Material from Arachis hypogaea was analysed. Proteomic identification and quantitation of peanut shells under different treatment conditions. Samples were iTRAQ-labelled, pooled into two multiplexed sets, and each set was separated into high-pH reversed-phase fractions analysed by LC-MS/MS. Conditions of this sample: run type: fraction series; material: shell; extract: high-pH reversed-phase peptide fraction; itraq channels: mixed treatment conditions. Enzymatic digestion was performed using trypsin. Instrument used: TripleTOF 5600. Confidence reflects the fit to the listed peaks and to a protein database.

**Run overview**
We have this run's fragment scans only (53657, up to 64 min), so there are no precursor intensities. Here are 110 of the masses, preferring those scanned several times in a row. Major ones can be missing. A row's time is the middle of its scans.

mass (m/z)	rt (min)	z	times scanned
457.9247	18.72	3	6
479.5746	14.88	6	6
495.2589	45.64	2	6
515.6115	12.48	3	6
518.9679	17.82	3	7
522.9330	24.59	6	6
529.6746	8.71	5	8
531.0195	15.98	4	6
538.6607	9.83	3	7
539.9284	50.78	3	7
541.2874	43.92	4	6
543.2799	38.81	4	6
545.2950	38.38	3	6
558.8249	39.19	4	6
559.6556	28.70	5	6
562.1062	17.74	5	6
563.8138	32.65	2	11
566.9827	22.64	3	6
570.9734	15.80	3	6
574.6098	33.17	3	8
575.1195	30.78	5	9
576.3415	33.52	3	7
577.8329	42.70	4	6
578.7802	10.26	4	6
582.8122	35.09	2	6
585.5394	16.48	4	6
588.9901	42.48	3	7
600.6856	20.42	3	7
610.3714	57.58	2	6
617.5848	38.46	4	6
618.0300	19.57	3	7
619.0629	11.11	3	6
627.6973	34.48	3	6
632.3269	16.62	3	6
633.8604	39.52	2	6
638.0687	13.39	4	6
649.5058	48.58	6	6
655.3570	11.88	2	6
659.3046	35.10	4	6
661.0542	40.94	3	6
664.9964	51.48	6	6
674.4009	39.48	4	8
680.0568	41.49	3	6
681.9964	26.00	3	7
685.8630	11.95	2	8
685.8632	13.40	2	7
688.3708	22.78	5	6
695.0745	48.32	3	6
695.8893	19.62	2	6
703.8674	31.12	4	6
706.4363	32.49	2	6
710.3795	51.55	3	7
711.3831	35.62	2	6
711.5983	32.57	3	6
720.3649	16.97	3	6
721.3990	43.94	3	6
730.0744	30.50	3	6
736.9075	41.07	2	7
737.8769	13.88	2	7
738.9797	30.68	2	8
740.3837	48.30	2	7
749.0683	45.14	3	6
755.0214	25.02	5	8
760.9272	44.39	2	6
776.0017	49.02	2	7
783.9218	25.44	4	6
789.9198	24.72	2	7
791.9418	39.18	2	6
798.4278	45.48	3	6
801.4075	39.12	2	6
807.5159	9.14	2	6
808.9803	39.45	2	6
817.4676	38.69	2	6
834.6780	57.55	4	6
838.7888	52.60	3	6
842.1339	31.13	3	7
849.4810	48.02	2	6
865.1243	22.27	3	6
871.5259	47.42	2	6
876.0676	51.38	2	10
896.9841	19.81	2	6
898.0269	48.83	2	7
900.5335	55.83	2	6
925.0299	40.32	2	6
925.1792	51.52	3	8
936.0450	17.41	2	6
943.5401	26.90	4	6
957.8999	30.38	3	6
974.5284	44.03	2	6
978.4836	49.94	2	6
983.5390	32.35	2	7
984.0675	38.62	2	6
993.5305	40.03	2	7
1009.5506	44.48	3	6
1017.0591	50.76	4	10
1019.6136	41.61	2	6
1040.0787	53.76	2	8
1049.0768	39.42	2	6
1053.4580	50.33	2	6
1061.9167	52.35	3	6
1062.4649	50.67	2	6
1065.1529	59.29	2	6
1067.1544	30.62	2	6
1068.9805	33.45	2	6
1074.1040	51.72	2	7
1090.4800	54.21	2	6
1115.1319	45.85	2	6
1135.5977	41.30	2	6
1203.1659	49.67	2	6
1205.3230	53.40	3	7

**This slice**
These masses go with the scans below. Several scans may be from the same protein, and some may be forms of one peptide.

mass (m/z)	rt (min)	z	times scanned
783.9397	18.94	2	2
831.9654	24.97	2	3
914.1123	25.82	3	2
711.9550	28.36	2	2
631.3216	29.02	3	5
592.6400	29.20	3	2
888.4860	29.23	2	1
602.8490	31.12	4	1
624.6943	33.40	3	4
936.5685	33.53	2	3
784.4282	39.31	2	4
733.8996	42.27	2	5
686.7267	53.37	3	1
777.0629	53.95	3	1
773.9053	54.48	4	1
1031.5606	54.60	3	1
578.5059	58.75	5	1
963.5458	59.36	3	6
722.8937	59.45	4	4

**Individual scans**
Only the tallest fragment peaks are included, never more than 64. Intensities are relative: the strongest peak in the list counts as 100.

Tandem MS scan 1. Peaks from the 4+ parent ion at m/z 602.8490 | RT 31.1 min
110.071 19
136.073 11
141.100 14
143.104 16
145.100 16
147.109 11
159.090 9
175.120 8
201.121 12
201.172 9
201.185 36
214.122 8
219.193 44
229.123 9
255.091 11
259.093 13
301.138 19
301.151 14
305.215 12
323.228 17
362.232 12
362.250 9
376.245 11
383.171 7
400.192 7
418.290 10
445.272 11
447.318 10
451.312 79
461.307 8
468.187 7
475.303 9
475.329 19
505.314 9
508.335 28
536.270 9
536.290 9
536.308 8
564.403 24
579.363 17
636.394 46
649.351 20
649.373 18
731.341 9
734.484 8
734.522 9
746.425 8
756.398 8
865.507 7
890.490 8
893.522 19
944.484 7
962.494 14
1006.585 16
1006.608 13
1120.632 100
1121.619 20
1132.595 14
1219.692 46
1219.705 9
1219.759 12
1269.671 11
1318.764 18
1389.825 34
Identified fragments: 451.31 = y(1), 461.31 = b(1), 508.34 = y(2), 579.36 = y(3), 636.39 = y(4), 893.52 = b(5), 1006.61 = b(6), 1120.63 = b(7), 1219.71 = b(8), 1318.76 = b(9), 1389.83 = b(10)
Peptide: [+304.2054]-RPSTFLNVVALGNVGAGK[+304.2054]
Confidence: confident
Protein: dynamin GTPase (Ahy_A08g040720, A0A445C0J8)

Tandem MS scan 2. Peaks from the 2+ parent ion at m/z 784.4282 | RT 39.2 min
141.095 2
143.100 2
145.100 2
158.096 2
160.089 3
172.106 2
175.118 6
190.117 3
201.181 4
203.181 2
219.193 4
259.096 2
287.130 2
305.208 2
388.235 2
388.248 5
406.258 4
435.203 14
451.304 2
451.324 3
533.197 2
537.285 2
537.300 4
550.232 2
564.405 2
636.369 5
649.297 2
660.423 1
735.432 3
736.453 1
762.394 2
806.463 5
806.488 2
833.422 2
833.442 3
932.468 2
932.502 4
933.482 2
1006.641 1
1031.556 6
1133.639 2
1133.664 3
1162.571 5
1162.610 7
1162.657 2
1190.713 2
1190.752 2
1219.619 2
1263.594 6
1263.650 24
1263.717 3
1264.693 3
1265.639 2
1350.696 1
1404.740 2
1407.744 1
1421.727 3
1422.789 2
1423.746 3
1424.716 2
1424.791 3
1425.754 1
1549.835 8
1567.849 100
Identified fragments: 175.12 = y(1), 287.13 = y(2)-NH3, 406.26 = b(1), 435.20 = y(3), 533.20 = y(4)-NH3, 537.30 = b(2), 550.23 = y(4), 636.37 = b(3), 649.30 = y(5), 735.43 = b(4), 762.39 = y(6), 806.46 = b(5), 833.42 = y(7), 932.50 = y(8), 1031.56 = y(9), 1133.66 = b(8), 1162.61 = y(10), 1264.69 = b(9), 1567.85 = precursor
Peptide: [+304.2054]-TMVVALVDMER
Confidence: confident
Protein: a variant or close relative of dynamin GTPase (Ahy_A08g040720, A0A445C0J8)

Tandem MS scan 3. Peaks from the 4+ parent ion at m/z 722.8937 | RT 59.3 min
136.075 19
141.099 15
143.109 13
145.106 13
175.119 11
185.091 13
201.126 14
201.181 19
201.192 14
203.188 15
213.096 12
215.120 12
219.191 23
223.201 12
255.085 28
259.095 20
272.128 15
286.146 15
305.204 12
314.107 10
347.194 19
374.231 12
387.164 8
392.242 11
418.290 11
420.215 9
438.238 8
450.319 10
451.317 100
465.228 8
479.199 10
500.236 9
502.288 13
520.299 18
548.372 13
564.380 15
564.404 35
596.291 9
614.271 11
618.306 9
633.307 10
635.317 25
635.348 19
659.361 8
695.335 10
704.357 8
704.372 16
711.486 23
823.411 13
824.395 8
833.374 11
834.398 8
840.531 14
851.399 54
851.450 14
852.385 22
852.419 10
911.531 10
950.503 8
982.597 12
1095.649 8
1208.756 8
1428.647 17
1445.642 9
Identified fragments: 392.24 = b(1), 451.32 = y(1), 502.29 = b(2)-H2O, 520.30 = b(2), 564.40 = y(2), 618.31 = b(3)-NH3, 704.36 = b(4)-H2O, 823.41 = a(5), 851.40 = b(5), 982.60 = y(6), 1208.76 = y(8)
Peptide: [+304.2054]-SQDSEVGDGTTTVVLLAAEFLK[+304.2054]
Confidence: probable
Protein: 3-hydroxy-3-methylglutaryl coenzyme A reductase (Ahy_A07g031576, A0A445C4E1)

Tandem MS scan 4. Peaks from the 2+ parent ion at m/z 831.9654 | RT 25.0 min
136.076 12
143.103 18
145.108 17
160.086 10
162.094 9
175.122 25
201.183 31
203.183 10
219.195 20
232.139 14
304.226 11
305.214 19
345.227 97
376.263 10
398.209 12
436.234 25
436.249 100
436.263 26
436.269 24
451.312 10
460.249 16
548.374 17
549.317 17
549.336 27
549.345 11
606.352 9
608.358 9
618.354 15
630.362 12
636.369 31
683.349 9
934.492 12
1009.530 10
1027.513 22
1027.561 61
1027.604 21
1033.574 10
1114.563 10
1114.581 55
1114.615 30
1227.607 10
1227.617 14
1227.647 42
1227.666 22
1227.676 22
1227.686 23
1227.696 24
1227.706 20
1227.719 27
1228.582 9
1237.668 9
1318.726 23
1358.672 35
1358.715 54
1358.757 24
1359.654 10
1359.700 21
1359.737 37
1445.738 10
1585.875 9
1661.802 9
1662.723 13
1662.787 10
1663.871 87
Identified fragments: 175.12 = y(1), 232.14 = y(2), 305.21 = tag ion, 345.23 = y(3), 436.25 = b(1), 460.25 = y(4), 549.34 = b(2), 618.35 = b(3)-H2O, 630.36 = y(6), 636.37 = b(3), 934.49 = b(6), 1009.53 = y(10)-H2O, 1027.56 = y(10), 1033.57 = b(7), 1114.58 = y(11), 1227.67 = y(12)
Peptide: [+304.2054]-MISPSNVAVDIGR
Confidence: confident
Protein: Geranylgeranyl diphosphate reductase, chloroplastic (Ahy_A01g000099, A0A445EJB4)

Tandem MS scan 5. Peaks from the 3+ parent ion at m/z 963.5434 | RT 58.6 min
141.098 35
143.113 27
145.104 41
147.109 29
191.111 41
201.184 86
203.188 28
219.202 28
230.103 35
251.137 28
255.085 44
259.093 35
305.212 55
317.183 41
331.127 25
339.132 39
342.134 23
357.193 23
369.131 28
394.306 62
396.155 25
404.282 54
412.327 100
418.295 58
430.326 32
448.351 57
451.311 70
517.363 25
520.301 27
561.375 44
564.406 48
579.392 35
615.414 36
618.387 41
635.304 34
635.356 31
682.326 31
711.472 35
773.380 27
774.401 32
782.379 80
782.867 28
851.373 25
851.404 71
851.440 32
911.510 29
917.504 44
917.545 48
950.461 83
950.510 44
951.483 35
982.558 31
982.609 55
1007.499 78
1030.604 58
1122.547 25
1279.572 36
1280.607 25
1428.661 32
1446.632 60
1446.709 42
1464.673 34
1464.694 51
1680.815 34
Same neutral mass as scan 3, at another charge. Shared peaks include scan 3's b(2), b(5), y(1) and y(2).
Identified fragments: 305.21 = tag ion, 451.31 = y(1), 520.30 = b(2), 564.41 = y(2), 711.47 = y(3), 851.40 = b(5), 950.46 = b(6), 1007.50 = b(7), 1280.61 = b(10), 1464.67 = b(12)-H2O, 1680.82 = b(14)
Peptide: [+304.2054]-SQDSEVGDGTTTVVLLAAEFLK[+304.2054]
Confidence: probable
Protein: 3-hydroxy-3-methylglutaryl coenzyme A reductase (Ahy_A07g031576, A0A445C4E1)

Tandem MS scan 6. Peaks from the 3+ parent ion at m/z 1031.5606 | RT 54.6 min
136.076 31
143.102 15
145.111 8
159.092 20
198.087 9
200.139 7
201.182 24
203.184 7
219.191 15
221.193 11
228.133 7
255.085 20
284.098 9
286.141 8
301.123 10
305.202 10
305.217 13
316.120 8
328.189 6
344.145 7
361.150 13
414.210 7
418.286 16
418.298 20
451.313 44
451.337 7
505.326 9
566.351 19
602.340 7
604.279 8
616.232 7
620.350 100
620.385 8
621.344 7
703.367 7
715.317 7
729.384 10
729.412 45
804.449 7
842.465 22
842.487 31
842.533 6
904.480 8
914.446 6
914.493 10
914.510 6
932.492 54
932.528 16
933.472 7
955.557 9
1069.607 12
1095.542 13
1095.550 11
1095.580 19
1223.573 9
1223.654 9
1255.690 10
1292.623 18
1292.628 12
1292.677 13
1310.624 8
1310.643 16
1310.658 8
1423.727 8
Identified fragments: 136.08 = immonium Y, 159.09 = immonium W, 200.14 = internal-NI-CO, 228.13 = internal-NI, 414.21 = internal-WNI, 418.30 = b(1), 451.31 = y(1), 505.33 = b(2), 566.35 = y(2), 602.34 = b(3)-H2O, 620.35 = b(3), 729.41 = y(3), 804.45 = b(5), 842.49 = y(4), 914.49 = b(6)-H2O, 932.49 = b(6), 955.56 = y(5), 1069.61 = y(6), 1095.55 = b(7), 1255.69 = y(7), 1292.63 = b(9)-H2O, 1310.66 = b(9), 1423.73 = b(10)
Peptide: [+304.2054]-LSDPSQYQSIVDAEWNIIYDK[+304.2054]
Confidence: confident
Protein: 3-hydroxy-3-methylglutaryl coenzyme A reductase (Ahy_A07g031576, A0A445C4E1)

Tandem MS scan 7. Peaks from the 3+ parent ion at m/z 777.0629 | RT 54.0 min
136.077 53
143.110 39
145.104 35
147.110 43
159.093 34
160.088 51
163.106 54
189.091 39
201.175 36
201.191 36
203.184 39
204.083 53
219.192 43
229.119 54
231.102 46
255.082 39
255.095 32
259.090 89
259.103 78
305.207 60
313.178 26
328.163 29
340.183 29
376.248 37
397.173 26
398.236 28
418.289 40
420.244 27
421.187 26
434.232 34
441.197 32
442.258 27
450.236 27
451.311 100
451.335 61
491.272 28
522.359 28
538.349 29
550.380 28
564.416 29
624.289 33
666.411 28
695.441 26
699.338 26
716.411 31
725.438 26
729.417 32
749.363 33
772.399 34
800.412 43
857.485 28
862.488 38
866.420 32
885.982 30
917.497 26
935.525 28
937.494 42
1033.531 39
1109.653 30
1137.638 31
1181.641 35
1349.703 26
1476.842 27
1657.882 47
Identified fragments: no assignments
Peptide: unknown

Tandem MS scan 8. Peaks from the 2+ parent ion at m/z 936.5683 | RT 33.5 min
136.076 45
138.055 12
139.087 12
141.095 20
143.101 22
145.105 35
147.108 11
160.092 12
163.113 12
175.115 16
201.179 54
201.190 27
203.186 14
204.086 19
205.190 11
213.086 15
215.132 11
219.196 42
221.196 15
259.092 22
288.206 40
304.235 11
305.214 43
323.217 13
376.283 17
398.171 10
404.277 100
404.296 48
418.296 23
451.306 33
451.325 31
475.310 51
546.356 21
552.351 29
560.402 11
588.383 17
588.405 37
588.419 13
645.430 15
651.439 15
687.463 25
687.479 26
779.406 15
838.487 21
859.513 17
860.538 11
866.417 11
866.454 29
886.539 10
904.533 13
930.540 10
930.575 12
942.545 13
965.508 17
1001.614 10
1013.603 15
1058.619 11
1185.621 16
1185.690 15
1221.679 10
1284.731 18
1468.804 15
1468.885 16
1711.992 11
Identified fragments: 136.08 = immonium Y, 376.28 = a(1), 404.28 = b(1), 451.33 = y(1), 475.31 = b(2), 552.35 = y(2), 560.40 = a(3), 588.41 = b(3), 651.44 = y(3), 687.46 = b(4), 859.51 = b(6), 930.54 = b(7), 942.55 = y(6), 1013.60 = y(7), 1058.62 = b(9), 1185.62 = y(9), 1221.68 = b(10), 1284.73 = y(10), 1468.80 = y(12)
Peptide: [+304.2054]-VALVGDAAGYVTK[+304.2054]
Confidence: confident
Protein: Geranylgeranyl diphosphate reductase, chloroplastic (Ahy_A01g000099, A0A445EJB4)

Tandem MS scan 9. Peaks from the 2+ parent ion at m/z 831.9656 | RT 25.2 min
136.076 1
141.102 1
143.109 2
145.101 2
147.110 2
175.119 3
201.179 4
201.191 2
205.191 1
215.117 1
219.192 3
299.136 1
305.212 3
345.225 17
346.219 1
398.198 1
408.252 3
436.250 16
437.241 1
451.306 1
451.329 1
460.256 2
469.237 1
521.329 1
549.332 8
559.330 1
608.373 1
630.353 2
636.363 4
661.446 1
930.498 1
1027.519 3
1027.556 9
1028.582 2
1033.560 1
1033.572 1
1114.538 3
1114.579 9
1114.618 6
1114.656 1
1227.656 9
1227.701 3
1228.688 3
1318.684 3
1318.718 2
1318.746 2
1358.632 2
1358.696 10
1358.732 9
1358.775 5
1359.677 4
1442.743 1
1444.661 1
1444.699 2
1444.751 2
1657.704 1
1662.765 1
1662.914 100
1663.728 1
The same precursor as scan 4 and at about the same time. Recurring here: scan 4's b(7), y(1), y(3), y(4), y(6), y(10), y(11) and y(12).
Identified fragments: 175.12 = y(1), 215.12 = y(2)-NH3, 299.14 = internal-PSN, 305.21 = tag ion, 345.23 = y(3), 398.20 = internal-PSNV, 408.25 = a(1), 436.25 = b(1), 460.26 = y(4), 469.24 = internal-PSNVA, 549.33 = b(2), 559.33 = y(5), 608.37 = a(3), 630.35 = y(6), 636.36 = b(3), 930.50 = y(9), 1027.56 = y(10), 1033.56 = b(7), 1114.58 = y(11), 1227.66 = y(12), 1318.68 = b(10), 1662.91 = precursor
Peptide: [+304.2054]-MISPSNVAVDIGR
Confidence: confident
Protein: Geranylgeranyl diphosphate reductase, chloroplastic (Ahy_A01g000099, A0A445EJB4)

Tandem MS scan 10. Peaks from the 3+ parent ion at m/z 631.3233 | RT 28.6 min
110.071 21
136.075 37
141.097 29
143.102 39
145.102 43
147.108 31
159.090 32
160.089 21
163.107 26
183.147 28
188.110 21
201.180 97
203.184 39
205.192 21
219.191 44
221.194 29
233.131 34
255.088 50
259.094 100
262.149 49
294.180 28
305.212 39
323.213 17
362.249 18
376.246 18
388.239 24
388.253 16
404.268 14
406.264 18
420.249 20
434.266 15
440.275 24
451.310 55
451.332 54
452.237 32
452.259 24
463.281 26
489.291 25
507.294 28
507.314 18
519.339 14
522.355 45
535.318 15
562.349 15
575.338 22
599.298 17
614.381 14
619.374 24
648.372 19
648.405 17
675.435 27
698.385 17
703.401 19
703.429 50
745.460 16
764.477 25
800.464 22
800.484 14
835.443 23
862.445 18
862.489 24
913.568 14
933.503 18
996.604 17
Identified fragments: 262.15 = y(2), 305.21 = tag ion, 406.26 = b(1), 519.34 = b(2), 648.37 = b(3), 862.49 = b(5), 933.50 = b(6)
Peptide: [+304.2054]-TLEVDAVIGADGANSR
Confidence: probable
Protein: Geranylgeranyl diphosphate reductase, chloroplastic (Ahy_A01g000099, A0A445EJB4)

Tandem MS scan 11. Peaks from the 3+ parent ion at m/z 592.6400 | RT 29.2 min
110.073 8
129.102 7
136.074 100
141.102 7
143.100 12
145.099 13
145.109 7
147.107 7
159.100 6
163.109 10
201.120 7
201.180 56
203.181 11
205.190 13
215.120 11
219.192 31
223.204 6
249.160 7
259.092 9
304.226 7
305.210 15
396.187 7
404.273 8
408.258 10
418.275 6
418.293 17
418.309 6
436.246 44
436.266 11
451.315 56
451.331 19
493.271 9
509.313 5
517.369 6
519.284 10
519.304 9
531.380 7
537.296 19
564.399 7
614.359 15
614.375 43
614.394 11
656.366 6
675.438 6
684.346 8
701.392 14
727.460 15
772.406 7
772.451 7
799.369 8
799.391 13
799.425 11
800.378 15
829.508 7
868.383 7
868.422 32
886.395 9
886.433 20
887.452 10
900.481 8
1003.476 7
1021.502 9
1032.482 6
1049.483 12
Identified fragments: 136.07 = immonium Y, 305.21 = tag ion, 408.26 = a(1), 436.25 = b(1), 451.32 = y(1), 519.28 = b(2)-H2O, 537.30 = b(2), 614.38 = y(2), 656.37 = a(3), 727.46 = y(3), 799.39 = b(4), 1049.48 = b(6)
Peptide: [+304.2054]-MTFDSYLYK[+304.2054]
Confidence: confident
Protein: Geranylgeranyl diphosphate reductase, chloroplastic (Ahy_A01g000099, A0A445EJB4)

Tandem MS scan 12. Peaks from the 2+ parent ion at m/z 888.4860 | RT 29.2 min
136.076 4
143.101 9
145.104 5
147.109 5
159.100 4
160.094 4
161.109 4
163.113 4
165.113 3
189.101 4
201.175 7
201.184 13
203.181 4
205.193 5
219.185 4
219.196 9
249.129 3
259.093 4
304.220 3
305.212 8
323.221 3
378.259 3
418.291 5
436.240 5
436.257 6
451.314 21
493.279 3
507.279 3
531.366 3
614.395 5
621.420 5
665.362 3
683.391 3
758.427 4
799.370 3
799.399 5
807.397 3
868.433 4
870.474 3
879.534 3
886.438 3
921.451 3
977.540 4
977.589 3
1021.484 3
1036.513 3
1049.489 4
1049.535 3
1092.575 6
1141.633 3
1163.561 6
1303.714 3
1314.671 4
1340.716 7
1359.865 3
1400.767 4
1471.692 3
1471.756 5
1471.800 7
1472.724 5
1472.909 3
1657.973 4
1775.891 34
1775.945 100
The same neutral mass as scan 11, at another charge and at about the same time. Recurring here: that scan's b(1), b(4), b(6) and y(1).
Identified fragments: 136.08 = immonium Y, 305.21 = tag ion, 436.26 = b(1), 451.31 = y(1), 799.40 = b(4), 868.43 = b(5)-H2O, 886.44 = b(5), 1049.49 = b(6), 1092.58 = y(6), 1340.72 = y(8)
Peptide: [+304.2054]-MTFDSYLYK[+304.2054]
Confidence: probable
Protein: Geranylgeranyl diphosphate reductase, chloroplastic (Ahy_A01g000099, A0A445EJB4)

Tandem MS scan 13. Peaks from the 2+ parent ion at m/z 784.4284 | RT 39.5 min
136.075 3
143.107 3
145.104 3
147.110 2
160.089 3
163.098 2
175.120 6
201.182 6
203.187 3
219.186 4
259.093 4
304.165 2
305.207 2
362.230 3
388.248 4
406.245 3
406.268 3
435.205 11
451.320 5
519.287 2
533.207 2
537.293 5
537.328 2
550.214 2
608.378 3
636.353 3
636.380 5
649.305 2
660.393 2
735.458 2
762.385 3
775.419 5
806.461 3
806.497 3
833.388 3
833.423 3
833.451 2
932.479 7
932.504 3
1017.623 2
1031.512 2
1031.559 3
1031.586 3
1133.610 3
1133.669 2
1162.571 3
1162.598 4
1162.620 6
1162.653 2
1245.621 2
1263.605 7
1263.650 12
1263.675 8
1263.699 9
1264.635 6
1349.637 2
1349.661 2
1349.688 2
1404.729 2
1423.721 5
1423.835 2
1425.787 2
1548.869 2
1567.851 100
The same precursor as scan 2 and at about the same time. Recurring here: that scan's b(8), y(1), y(3), y(5), y(6), y(7), y(9) and y(10).
Identified fragments: 175.12 = y(1), 304.17 = y(2), 406.27 = b(1), 435.21 = y(3), 519.29 = b(2)-H2O, 533.21 = y(4)-NH3, 537.29 = b(2), 608.38 = a(3), 636.38 = b(3), 649.31 = y(5), 762.39 = y(6), 775.42 = precursor-H2O²⁺, 806.46 = b(5), 833.42 = y(7), 932.48 = y(8), 1031.56 = y(9), 1133.67 = b(8), 1162.60 = y(10), 1567.85 = precursor
Peptide: [+304.2054]-TMVVALVDMER
Confidence: confident
Protein: a variant or close relative of dynamin GTPase (Ahy_A08g040720, A0A445C0J8)

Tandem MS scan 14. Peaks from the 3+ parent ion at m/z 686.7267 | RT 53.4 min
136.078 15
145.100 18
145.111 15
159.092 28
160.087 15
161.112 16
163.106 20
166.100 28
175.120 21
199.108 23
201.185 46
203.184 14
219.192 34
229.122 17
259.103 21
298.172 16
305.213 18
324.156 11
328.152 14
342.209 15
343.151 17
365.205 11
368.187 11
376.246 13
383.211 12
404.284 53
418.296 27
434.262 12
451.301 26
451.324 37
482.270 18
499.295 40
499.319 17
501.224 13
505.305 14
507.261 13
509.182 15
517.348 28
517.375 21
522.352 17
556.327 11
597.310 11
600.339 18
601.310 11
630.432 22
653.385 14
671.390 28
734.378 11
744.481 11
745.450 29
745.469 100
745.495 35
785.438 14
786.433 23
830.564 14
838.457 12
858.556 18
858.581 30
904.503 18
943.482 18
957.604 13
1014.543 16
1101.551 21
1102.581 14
Identified fragments: 175.12 = y(1), 305.21 = tag ion, 404.28 = b(1), 482.27 = y(5)-NH3, 499.30 = y(5), 600.34 = y(6), 653.39 = y(7)-H2O, 671.39 = y(7), 745.47 = b(4), 785.44 = y(8), 830.56 = a(5), 838.46 = y(9)-H2O, 858.56 = b(5), 943.48 = y(10), 957.60 = b(6), 1014.54 = y(11), 1101.55 = y(12)
Peptide: [+304.2054]-VLLDIVSASANATPGLGR
Confidence: confident
Protein: dynamin GTPase (Ahy_A08g040720, A0A445C0J8)

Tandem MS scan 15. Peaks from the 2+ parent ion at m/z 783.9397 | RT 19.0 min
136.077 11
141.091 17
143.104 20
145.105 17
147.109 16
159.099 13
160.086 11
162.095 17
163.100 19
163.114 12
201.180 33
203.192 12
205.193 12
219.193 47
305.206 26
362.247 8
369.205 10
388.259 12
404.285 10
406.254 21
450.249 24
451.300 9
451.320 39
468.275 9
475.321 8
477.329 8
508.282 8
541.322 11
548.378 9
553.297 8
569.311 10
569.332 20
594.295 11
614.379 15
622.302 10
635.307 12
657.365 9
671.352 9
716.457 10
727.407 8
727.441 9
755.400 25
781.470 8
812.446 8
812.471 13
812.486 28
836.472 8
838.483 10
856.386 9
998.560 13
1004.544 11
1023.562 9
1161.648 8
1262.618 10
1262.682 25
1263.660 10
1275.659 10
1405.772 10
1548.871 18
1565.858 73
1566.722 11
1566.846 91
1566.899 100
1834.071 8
Identified fragments: 136.08 = immonium Y, 406.25 = b(1), 451.32 = y(1), 541.32 = a(2), 569.33 = b(2), 614.38 = y(2), 727.41 = a(3), 755.40 = b(3), 812.49 = y(4), 998.56 = y(5)
Peptide: [+304.2054]-TYWPTYK[+304.2054]
Confidence: confident
Protein: Geranylgeranyl diphosphate reductase, chloroplastic (Ahy_A01g000099, A0A445EJB4)

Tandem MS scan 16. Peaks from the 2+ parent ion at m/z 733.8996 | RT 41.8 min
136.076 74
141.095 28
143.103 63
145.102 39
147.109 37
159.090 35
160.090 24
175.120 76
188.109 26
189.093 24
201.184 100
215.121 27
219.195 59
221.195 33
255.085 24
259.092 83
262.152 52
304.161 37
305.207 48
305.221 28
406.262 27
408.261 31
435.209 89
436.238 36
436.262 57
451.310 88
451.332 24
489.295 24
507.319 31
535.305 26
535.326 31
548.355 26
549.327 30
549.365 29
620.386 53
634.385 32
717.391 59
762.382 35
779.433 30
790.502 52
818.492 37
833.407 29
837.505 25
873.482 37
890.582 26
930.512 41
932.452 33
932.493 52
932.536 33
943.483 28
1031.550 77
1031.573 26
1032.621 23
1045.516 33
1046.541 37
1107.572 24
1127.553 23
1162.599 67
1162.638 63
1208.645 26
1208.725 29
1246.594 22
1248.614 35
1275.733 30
Against scan 2, this peptide measures about 101.06 Da lighter. Recurring here: that scan's y(1), y(3), y(6), y(7), y(8) and y(9). Moved by the same mass: that scan's b(4) to 634.39 (b(3) here), b(8) to 1032.62 (b(7) here).
Identified fragments: 175.12 = y(1), 304.16 = y(2), 408.26 = a(1), 435.21 = y(3), 436.26 = b(1), 507.32 = a(2), 535.33 = b(2), 634.39 = b(3), 762.38 = y(6), 833.41 = y(7), 932.49 = y(8), 1031.55 = y(9), 1032.62 = b(7)
Peptide: [+304.2054]-MVVALVDMER
Confidence: confident
Protein: dynamin GTPase (Ahy_A08g040720, A0A445C0J8)

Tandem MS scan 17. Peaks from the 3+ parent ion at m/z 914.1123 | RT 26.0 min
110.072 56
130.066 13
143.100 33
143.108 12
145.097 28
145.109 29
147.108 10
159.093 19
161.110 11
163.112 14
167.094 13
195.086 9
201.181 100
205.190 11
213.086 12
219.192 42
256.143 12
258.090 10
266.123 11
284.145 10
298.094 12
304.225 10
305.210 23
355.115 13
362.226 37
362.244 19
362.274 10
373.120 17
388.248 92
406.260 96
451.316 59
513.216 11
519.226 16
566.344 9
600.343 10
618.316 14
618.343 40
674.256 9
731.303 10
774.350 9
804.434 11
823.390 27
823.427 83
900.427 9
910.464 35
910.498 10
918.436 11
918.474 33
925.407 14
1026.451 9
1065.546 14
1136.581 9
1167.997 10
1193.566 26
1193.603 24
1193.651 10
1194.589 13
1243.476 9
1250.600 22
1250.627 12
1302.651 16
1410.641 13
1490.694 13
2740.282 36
Identified fragments: 110.07 = immonium H, 159.09 = immonium W, 373.12 = internal-PC[+57.0215]D, 406.26 = b(1), 451.32 = y(1), 566.34 = y(2), 618.34 = b(3), 774.35 = b(11)²⁺, 804.43 = b(4), 823.43 = y(4), 910.46 = y(5), 918.47 = b(5), 1065.55 = b(6), 1136.58 = b(7), 1168.00 = y(17)²⁺, 1193.60 = b(8), 1250.63 = y(8), 1410.64 = y(9), 1490.69 = b(10), 2740.28 = precursor
Peptide: [+304.2054]-TPDWNFAGHC[+57.0215]GPWSPC[+57.0215]DK[+304.2054]
Confidence: confident
Protein: Acidic endochitinase (DS421_19g668200, A0A6B9VCC1)

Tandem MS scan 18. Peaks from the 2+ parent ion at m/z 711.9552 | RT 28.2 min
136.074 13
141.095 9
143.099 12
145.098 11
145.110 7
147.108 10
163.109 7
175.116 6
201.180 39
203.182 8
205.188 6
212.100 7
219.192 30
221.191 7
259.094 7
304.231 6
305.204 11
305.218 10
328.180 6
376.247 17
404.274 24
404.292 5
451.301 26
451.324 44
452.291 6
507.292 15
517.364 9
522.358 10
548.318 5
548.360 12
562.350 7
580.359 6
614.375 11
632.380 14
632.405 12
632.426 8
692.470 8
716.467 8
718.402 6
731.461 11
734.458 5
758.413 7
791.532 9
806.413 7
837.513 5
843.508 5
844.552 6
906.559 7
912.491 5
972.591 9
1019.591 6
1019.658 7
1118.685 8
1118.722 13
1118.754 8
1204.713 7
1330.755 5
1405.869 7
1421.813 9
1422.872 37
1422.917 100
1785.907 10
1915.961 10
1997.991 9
Identified fragments: 404.27 = b(1), 451.32 = y(1), 517.36 = b(2), 562.35 = y(2)-NH3, 614.38 = b(3)-H2O, 632.38 = b(3), 692.47 = y(3), 731.46 = b(4), 791.53 = y(4), 844.55 = b(5), 906.56 = y(5), 972.59 = b(6), 1019.66 = y(6), 1422.92 = precursor
Peptide: [+304.2054]-VLDVLQK[+304.2054]
Confidence: confident
Protein: Geranylgeranyl diphosphate reductase, chloroplastic (Ahy_A01g000099, A0A445EJB4)

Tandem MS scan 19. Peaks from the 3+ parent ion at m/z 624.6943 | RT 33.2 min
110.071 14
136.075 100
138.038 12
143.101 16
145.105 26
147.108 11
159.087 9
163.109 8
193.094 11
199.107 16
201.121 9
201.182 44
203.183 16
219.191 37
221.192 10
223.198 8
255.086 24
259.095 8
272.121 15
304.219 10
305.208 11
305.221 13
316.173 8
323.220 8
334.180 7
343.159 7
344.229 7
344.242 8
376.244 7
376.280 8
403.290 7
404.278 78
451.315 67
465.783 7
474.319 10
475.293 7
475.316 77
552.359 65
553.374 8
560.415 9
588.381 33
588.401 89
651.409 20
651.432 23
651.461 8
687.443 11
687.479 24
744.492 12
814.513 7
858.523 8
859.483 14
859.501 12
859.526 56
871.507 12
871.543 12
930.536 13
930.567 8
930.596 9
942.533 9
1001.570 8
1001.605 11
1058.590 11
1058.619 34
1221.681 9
Same neutral mass as scan 8, at another charge and at about the same time. Shared peaks include scan 8's b(2), b(3), b(6), b(9), b(10), y(1), y(2) and y(3).
Identified fragments: 136.08 = immonium Y, 343.16 = internal-VGDA, 376.28 = a(1), 404.28 = b(1), 451.32 = y(1), 475.32 = b(2), 552.36 = y(2), 560.42 = a(3), 588.40 = b(3), 651.43 = y(3), 687.48 = b(4), 744.49 = b(5), 814.51 = y(4), 859.53 = b(6), 871.51 = y(5), 930.57 = b(7), 1001.61 = b(8), 1058.62 = b(9), 1221.68 = b(10)
Peptide: [+304.2054]-VALVGDAAGYVTK[+304.2054]
Confidence: confident
Protein: Geranylgeranyl diphosphate reductase, chloroplastic (Ahy_A01g000099, A0A445EJB4)

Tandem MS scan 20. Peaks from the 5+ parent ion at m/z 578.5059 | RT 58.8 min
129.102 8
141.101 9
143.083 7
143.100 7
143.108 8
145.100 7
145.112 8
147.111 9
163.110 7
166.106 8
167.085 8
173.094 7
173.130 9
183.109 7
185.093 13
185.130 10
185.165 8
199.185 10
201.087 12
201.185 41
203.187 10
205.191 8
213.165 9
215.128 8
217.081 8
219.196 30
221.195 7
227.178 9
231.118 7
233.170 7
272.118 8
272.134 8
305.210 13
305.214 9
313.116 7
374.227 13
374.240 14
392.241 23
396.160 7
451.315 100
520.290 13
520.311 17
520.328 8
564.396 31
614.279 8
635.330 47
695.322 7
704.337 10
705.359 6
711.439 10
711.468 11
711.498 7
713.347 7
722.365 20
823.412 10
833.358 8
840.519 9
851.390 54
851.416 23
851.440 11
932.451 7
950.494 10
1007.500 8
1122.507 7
Same neutral mass as scan 3, in a different charge state. The peaks in common include that scan's b(1), b(2), b(5), y(1) and y(2).
Identified fragments: 305.21 = tag ion, 392.24 = b(1), 451.32 = y(1), 520.31 = b(2), 564.40 = y(2), 635.33 = b(3), 711.47 = y(3), 722.37 = b(4), 823.41 = a(5), 840.52 = y(4), 851.42 = b(5), 932.45 = b(6)-H2O, 1007.50 = b(7), 1122.51 = b(8)
Peptide: [+304.2054]-SQDSEVGDGTTTVVLLAAEFLK[+304.2054]
Confidence: confident
Protein: 3-hydroxy-3-methylglutaryl coenzyme A reductase (Ahy_A07g031576, A0A445C4E1)

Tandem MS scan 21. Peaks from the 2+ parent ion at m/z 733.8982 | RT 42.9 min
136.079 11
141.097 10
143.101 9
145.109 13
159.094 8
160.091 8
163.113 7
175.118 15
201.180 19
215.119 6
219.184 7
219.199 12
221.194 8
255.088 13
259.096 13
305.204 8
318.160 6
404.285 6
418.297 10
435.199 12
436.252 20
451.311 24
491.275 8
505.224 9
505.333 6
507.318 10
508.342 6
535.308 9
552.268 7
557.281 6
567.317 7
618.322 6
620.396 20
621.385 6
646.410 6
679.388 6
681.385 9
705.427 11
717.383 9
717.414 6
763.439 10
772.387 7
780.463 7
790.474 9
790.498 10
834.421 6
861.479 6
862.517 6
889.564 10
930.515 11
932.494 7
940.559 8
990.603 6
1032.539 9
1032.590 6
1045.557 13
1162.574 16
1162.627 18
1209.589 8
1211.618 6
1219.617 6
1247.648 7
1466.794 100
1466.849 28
The same precursor as scan 16. Shared peaks include scan 16's b(1), y(1), y(3) and y(8).
Identified fragments: 175.12 = y(1), 435.20 = y(3), 436.25 = b(1), 507.32 = a(2), 705.43 = b(4), 932.49 = y(8), 1032.59 = b(7), 1466.79 = precursor
Peptide: [+304.2054]-MVVALVDMER
Confidence: probable
Protein: dynamin GTPase (Ahy_A08g040720, A0A445C0J8)

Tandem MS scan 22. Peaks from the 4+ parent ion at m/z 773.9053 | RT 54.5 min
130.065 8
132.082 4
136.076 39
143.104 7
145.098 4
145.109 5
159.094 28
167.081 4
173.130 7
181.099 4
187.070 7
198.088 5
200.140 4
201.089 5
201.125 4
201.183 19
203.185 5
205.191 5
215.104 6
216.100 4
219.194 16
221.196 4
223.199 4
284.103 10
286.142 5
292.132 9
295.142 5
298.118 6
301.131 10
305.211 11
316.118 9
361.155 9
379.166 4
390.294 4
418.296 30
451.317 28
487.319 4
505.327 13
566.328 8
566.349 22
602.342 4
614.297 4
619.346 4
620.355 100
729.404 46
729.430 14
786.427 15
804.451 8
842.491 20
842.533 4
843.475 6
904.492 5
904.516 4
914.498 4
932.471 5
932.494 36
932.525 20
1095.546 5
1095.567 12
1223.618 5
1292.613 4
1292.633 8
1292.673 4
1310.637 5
Same neutral mass as scan 6, at another charge and at about the same time. Shared peaks include scan 6's b(3), b(6), b(7), b(9), y(1), y(2), y(3) and y(4).
Identified fragments: 136.08 = immonium Y, 159.09 = immonium W, 173.13 = internal-SI-CO, 187.07 = internal-DA, 201.13 = internal-SI, 301.13 = internal-WN, 305.21 = tag ion, 390.29 = a(1), 418.30 = b(1), 451.32 = y(1), 487.32 = b(2)-H2O, 505.33 = b(2), 566.35 = y(2), 602.34 = b(3)-H2O, 619.35 = y(7)-H2O²⁺, 620.36 = b(3), 729.40 = y(3), 786.43 = b(5)-H2O, 842.49 = y(4), 914.50 = b(6)-H2O, 932.49 = b(6), 1095.57 = b(7), 1223.62 = b(8), 1292.63 = b(9)-H2O, 1310.64 = b(9)
Peptide: [+304.2054]-LSDPSQYQSIVDAEWNIIYDK[+304.2054]
Confidence: confident
Protein: 3-hydroxy-3-methylglutaryl coenzyme A reductase (Ahy_A07g031576, A0A445C4E1)

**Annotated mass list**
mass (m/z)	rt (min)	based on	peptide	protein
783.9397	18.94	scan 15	[+304.2054]-TYWPTYK[+304.2054]	Geranylgeranyl diphosphate reductase, chloroplastic (A0A445EJB4)
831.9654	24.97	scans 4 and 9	[+304.2054]-MISPSNVAVDIGR	Geranylgeranyl diphosphate reductase, chloroplastic (A0A445EJB4)
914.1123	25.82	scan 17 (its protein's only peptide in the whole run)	[+304.2054]-TPDWNFAGHC[+57.0215]GPWSPC[+57.0215]DK[+304.2054]	Acidic endochitinase (A0A6B9VCC1) (rests on one peptide)
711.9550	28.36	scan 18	[+304.2054]-VLDVLQK[+304.2054]	Geranylgeranyl diphosphate reductase, chloroplastic (A0A445EJB4)
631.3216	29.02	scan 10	[+304.2054]-TLEVDAVIGADGANSR	Geranylgeranyl diphosphate reductase, chloroplastic (A0A445EJB4)
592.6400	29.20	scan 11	[+304.2054]-MTFDSYLYK[+304.2054]	Geranylgeranyl diphosphate reductase, chloroplastic (A0A445EJB4)
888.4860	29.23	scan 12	[+304.2054]-MTFDSYLYK[+304.2054]	Geranylgeranyl diphosphate reductase, chloroplastic (A0A445EJB4)
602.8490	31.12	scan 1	[+304.2054]-RPSTFLNVVALGNVGAGK[+304.2054]	dynamin GTPase (A0A445C0J8)
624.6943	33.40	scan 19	[+304.2054]-VALVGDAAGYVTK[+304.2054]	Geranylgeranyl diphosphate reductase, chloroplastic (A0A445EJB4)
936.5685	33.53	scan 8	[+304.2054]-VALVGDAAGYVTK[+304.2054]	Geranylgeranyl diphosphate reductase, chloroplastic (A0A445EJB4)
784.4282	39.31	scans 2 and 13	[+304.2054]-TMVVALVDMER	a variant or close relative of dynamin GTPase (A0A445C0J8)
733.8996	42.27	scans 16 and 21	[+304.2054]-MVVALVDMER	dynamin GTPase (A0A445C0J8)
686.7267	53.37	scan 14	[+304.2054]-VLLDIVSASANATPGLGR	dynamin GTPase (A0A445C0J8)
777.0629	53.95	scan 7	unassigned	-
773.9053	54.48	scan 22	[+304.2054]-LSDPSQYQSIVDAEWNIIYDK[+304.2054]	3-hydroxy-3-methylglutaryl coenzyme A reductase (A0A445C4E1)
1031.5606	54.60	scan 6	[+304.2054]-LSDPSQYQSIVDAEWNIIYDK[+304.2054]	3-hydroxy-3-methylglutaryl coenzyme A reductase (A0A445C4E1)
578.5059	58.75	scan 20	[+304.2054]-SQDSEVGDGTTTVVLLAAEFLK[+304.2054]	3-hydroxy-3-methylglutaryl coenzyme A reductase (A0A445C4E1)
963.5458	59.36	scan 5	[+304.2054]-SQDSEVGDGTTTVVLLAAEFLK[+304.2054]	3-hydroxy-3-methylglutaryl coenzyme A reductase (A0A445C4E1)
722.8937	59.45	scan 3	[+304.2054]-SQDSEVGDGTTTVVLLAAEFLK[+304.2054]	3-hydroxy-3-methylglutaryl coenzyme A reductase (A0A445C4E1)

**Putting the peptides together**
- Scans 1, 2, 13, 14, 16 and 21: 4 peptides of dynamin GTPase (Ahy_A08g040720, A0A445C0J8) or of its close relatives.
- Scans 3, 5, 6, 20 and 22: 2 peptides of 3-hydroxy-3-methylglutaryl coenzyme A reductase (Ahy_A07g031576, A0A445C4E1). These scans cover residues 720-741 and 892-912 of its 1195 residues.
- Scans 4, 8, 9, 10, 11, 12, 15, 18 and 19: 6 peptides of Geranylgeranyl diphosphate reductase, chloroplastic (Ahy_A01g000099, A0A445EJB4). These scans cover residues 119-131, 199-214, 325-337, 383-396 and 420-428 of its 464 residues.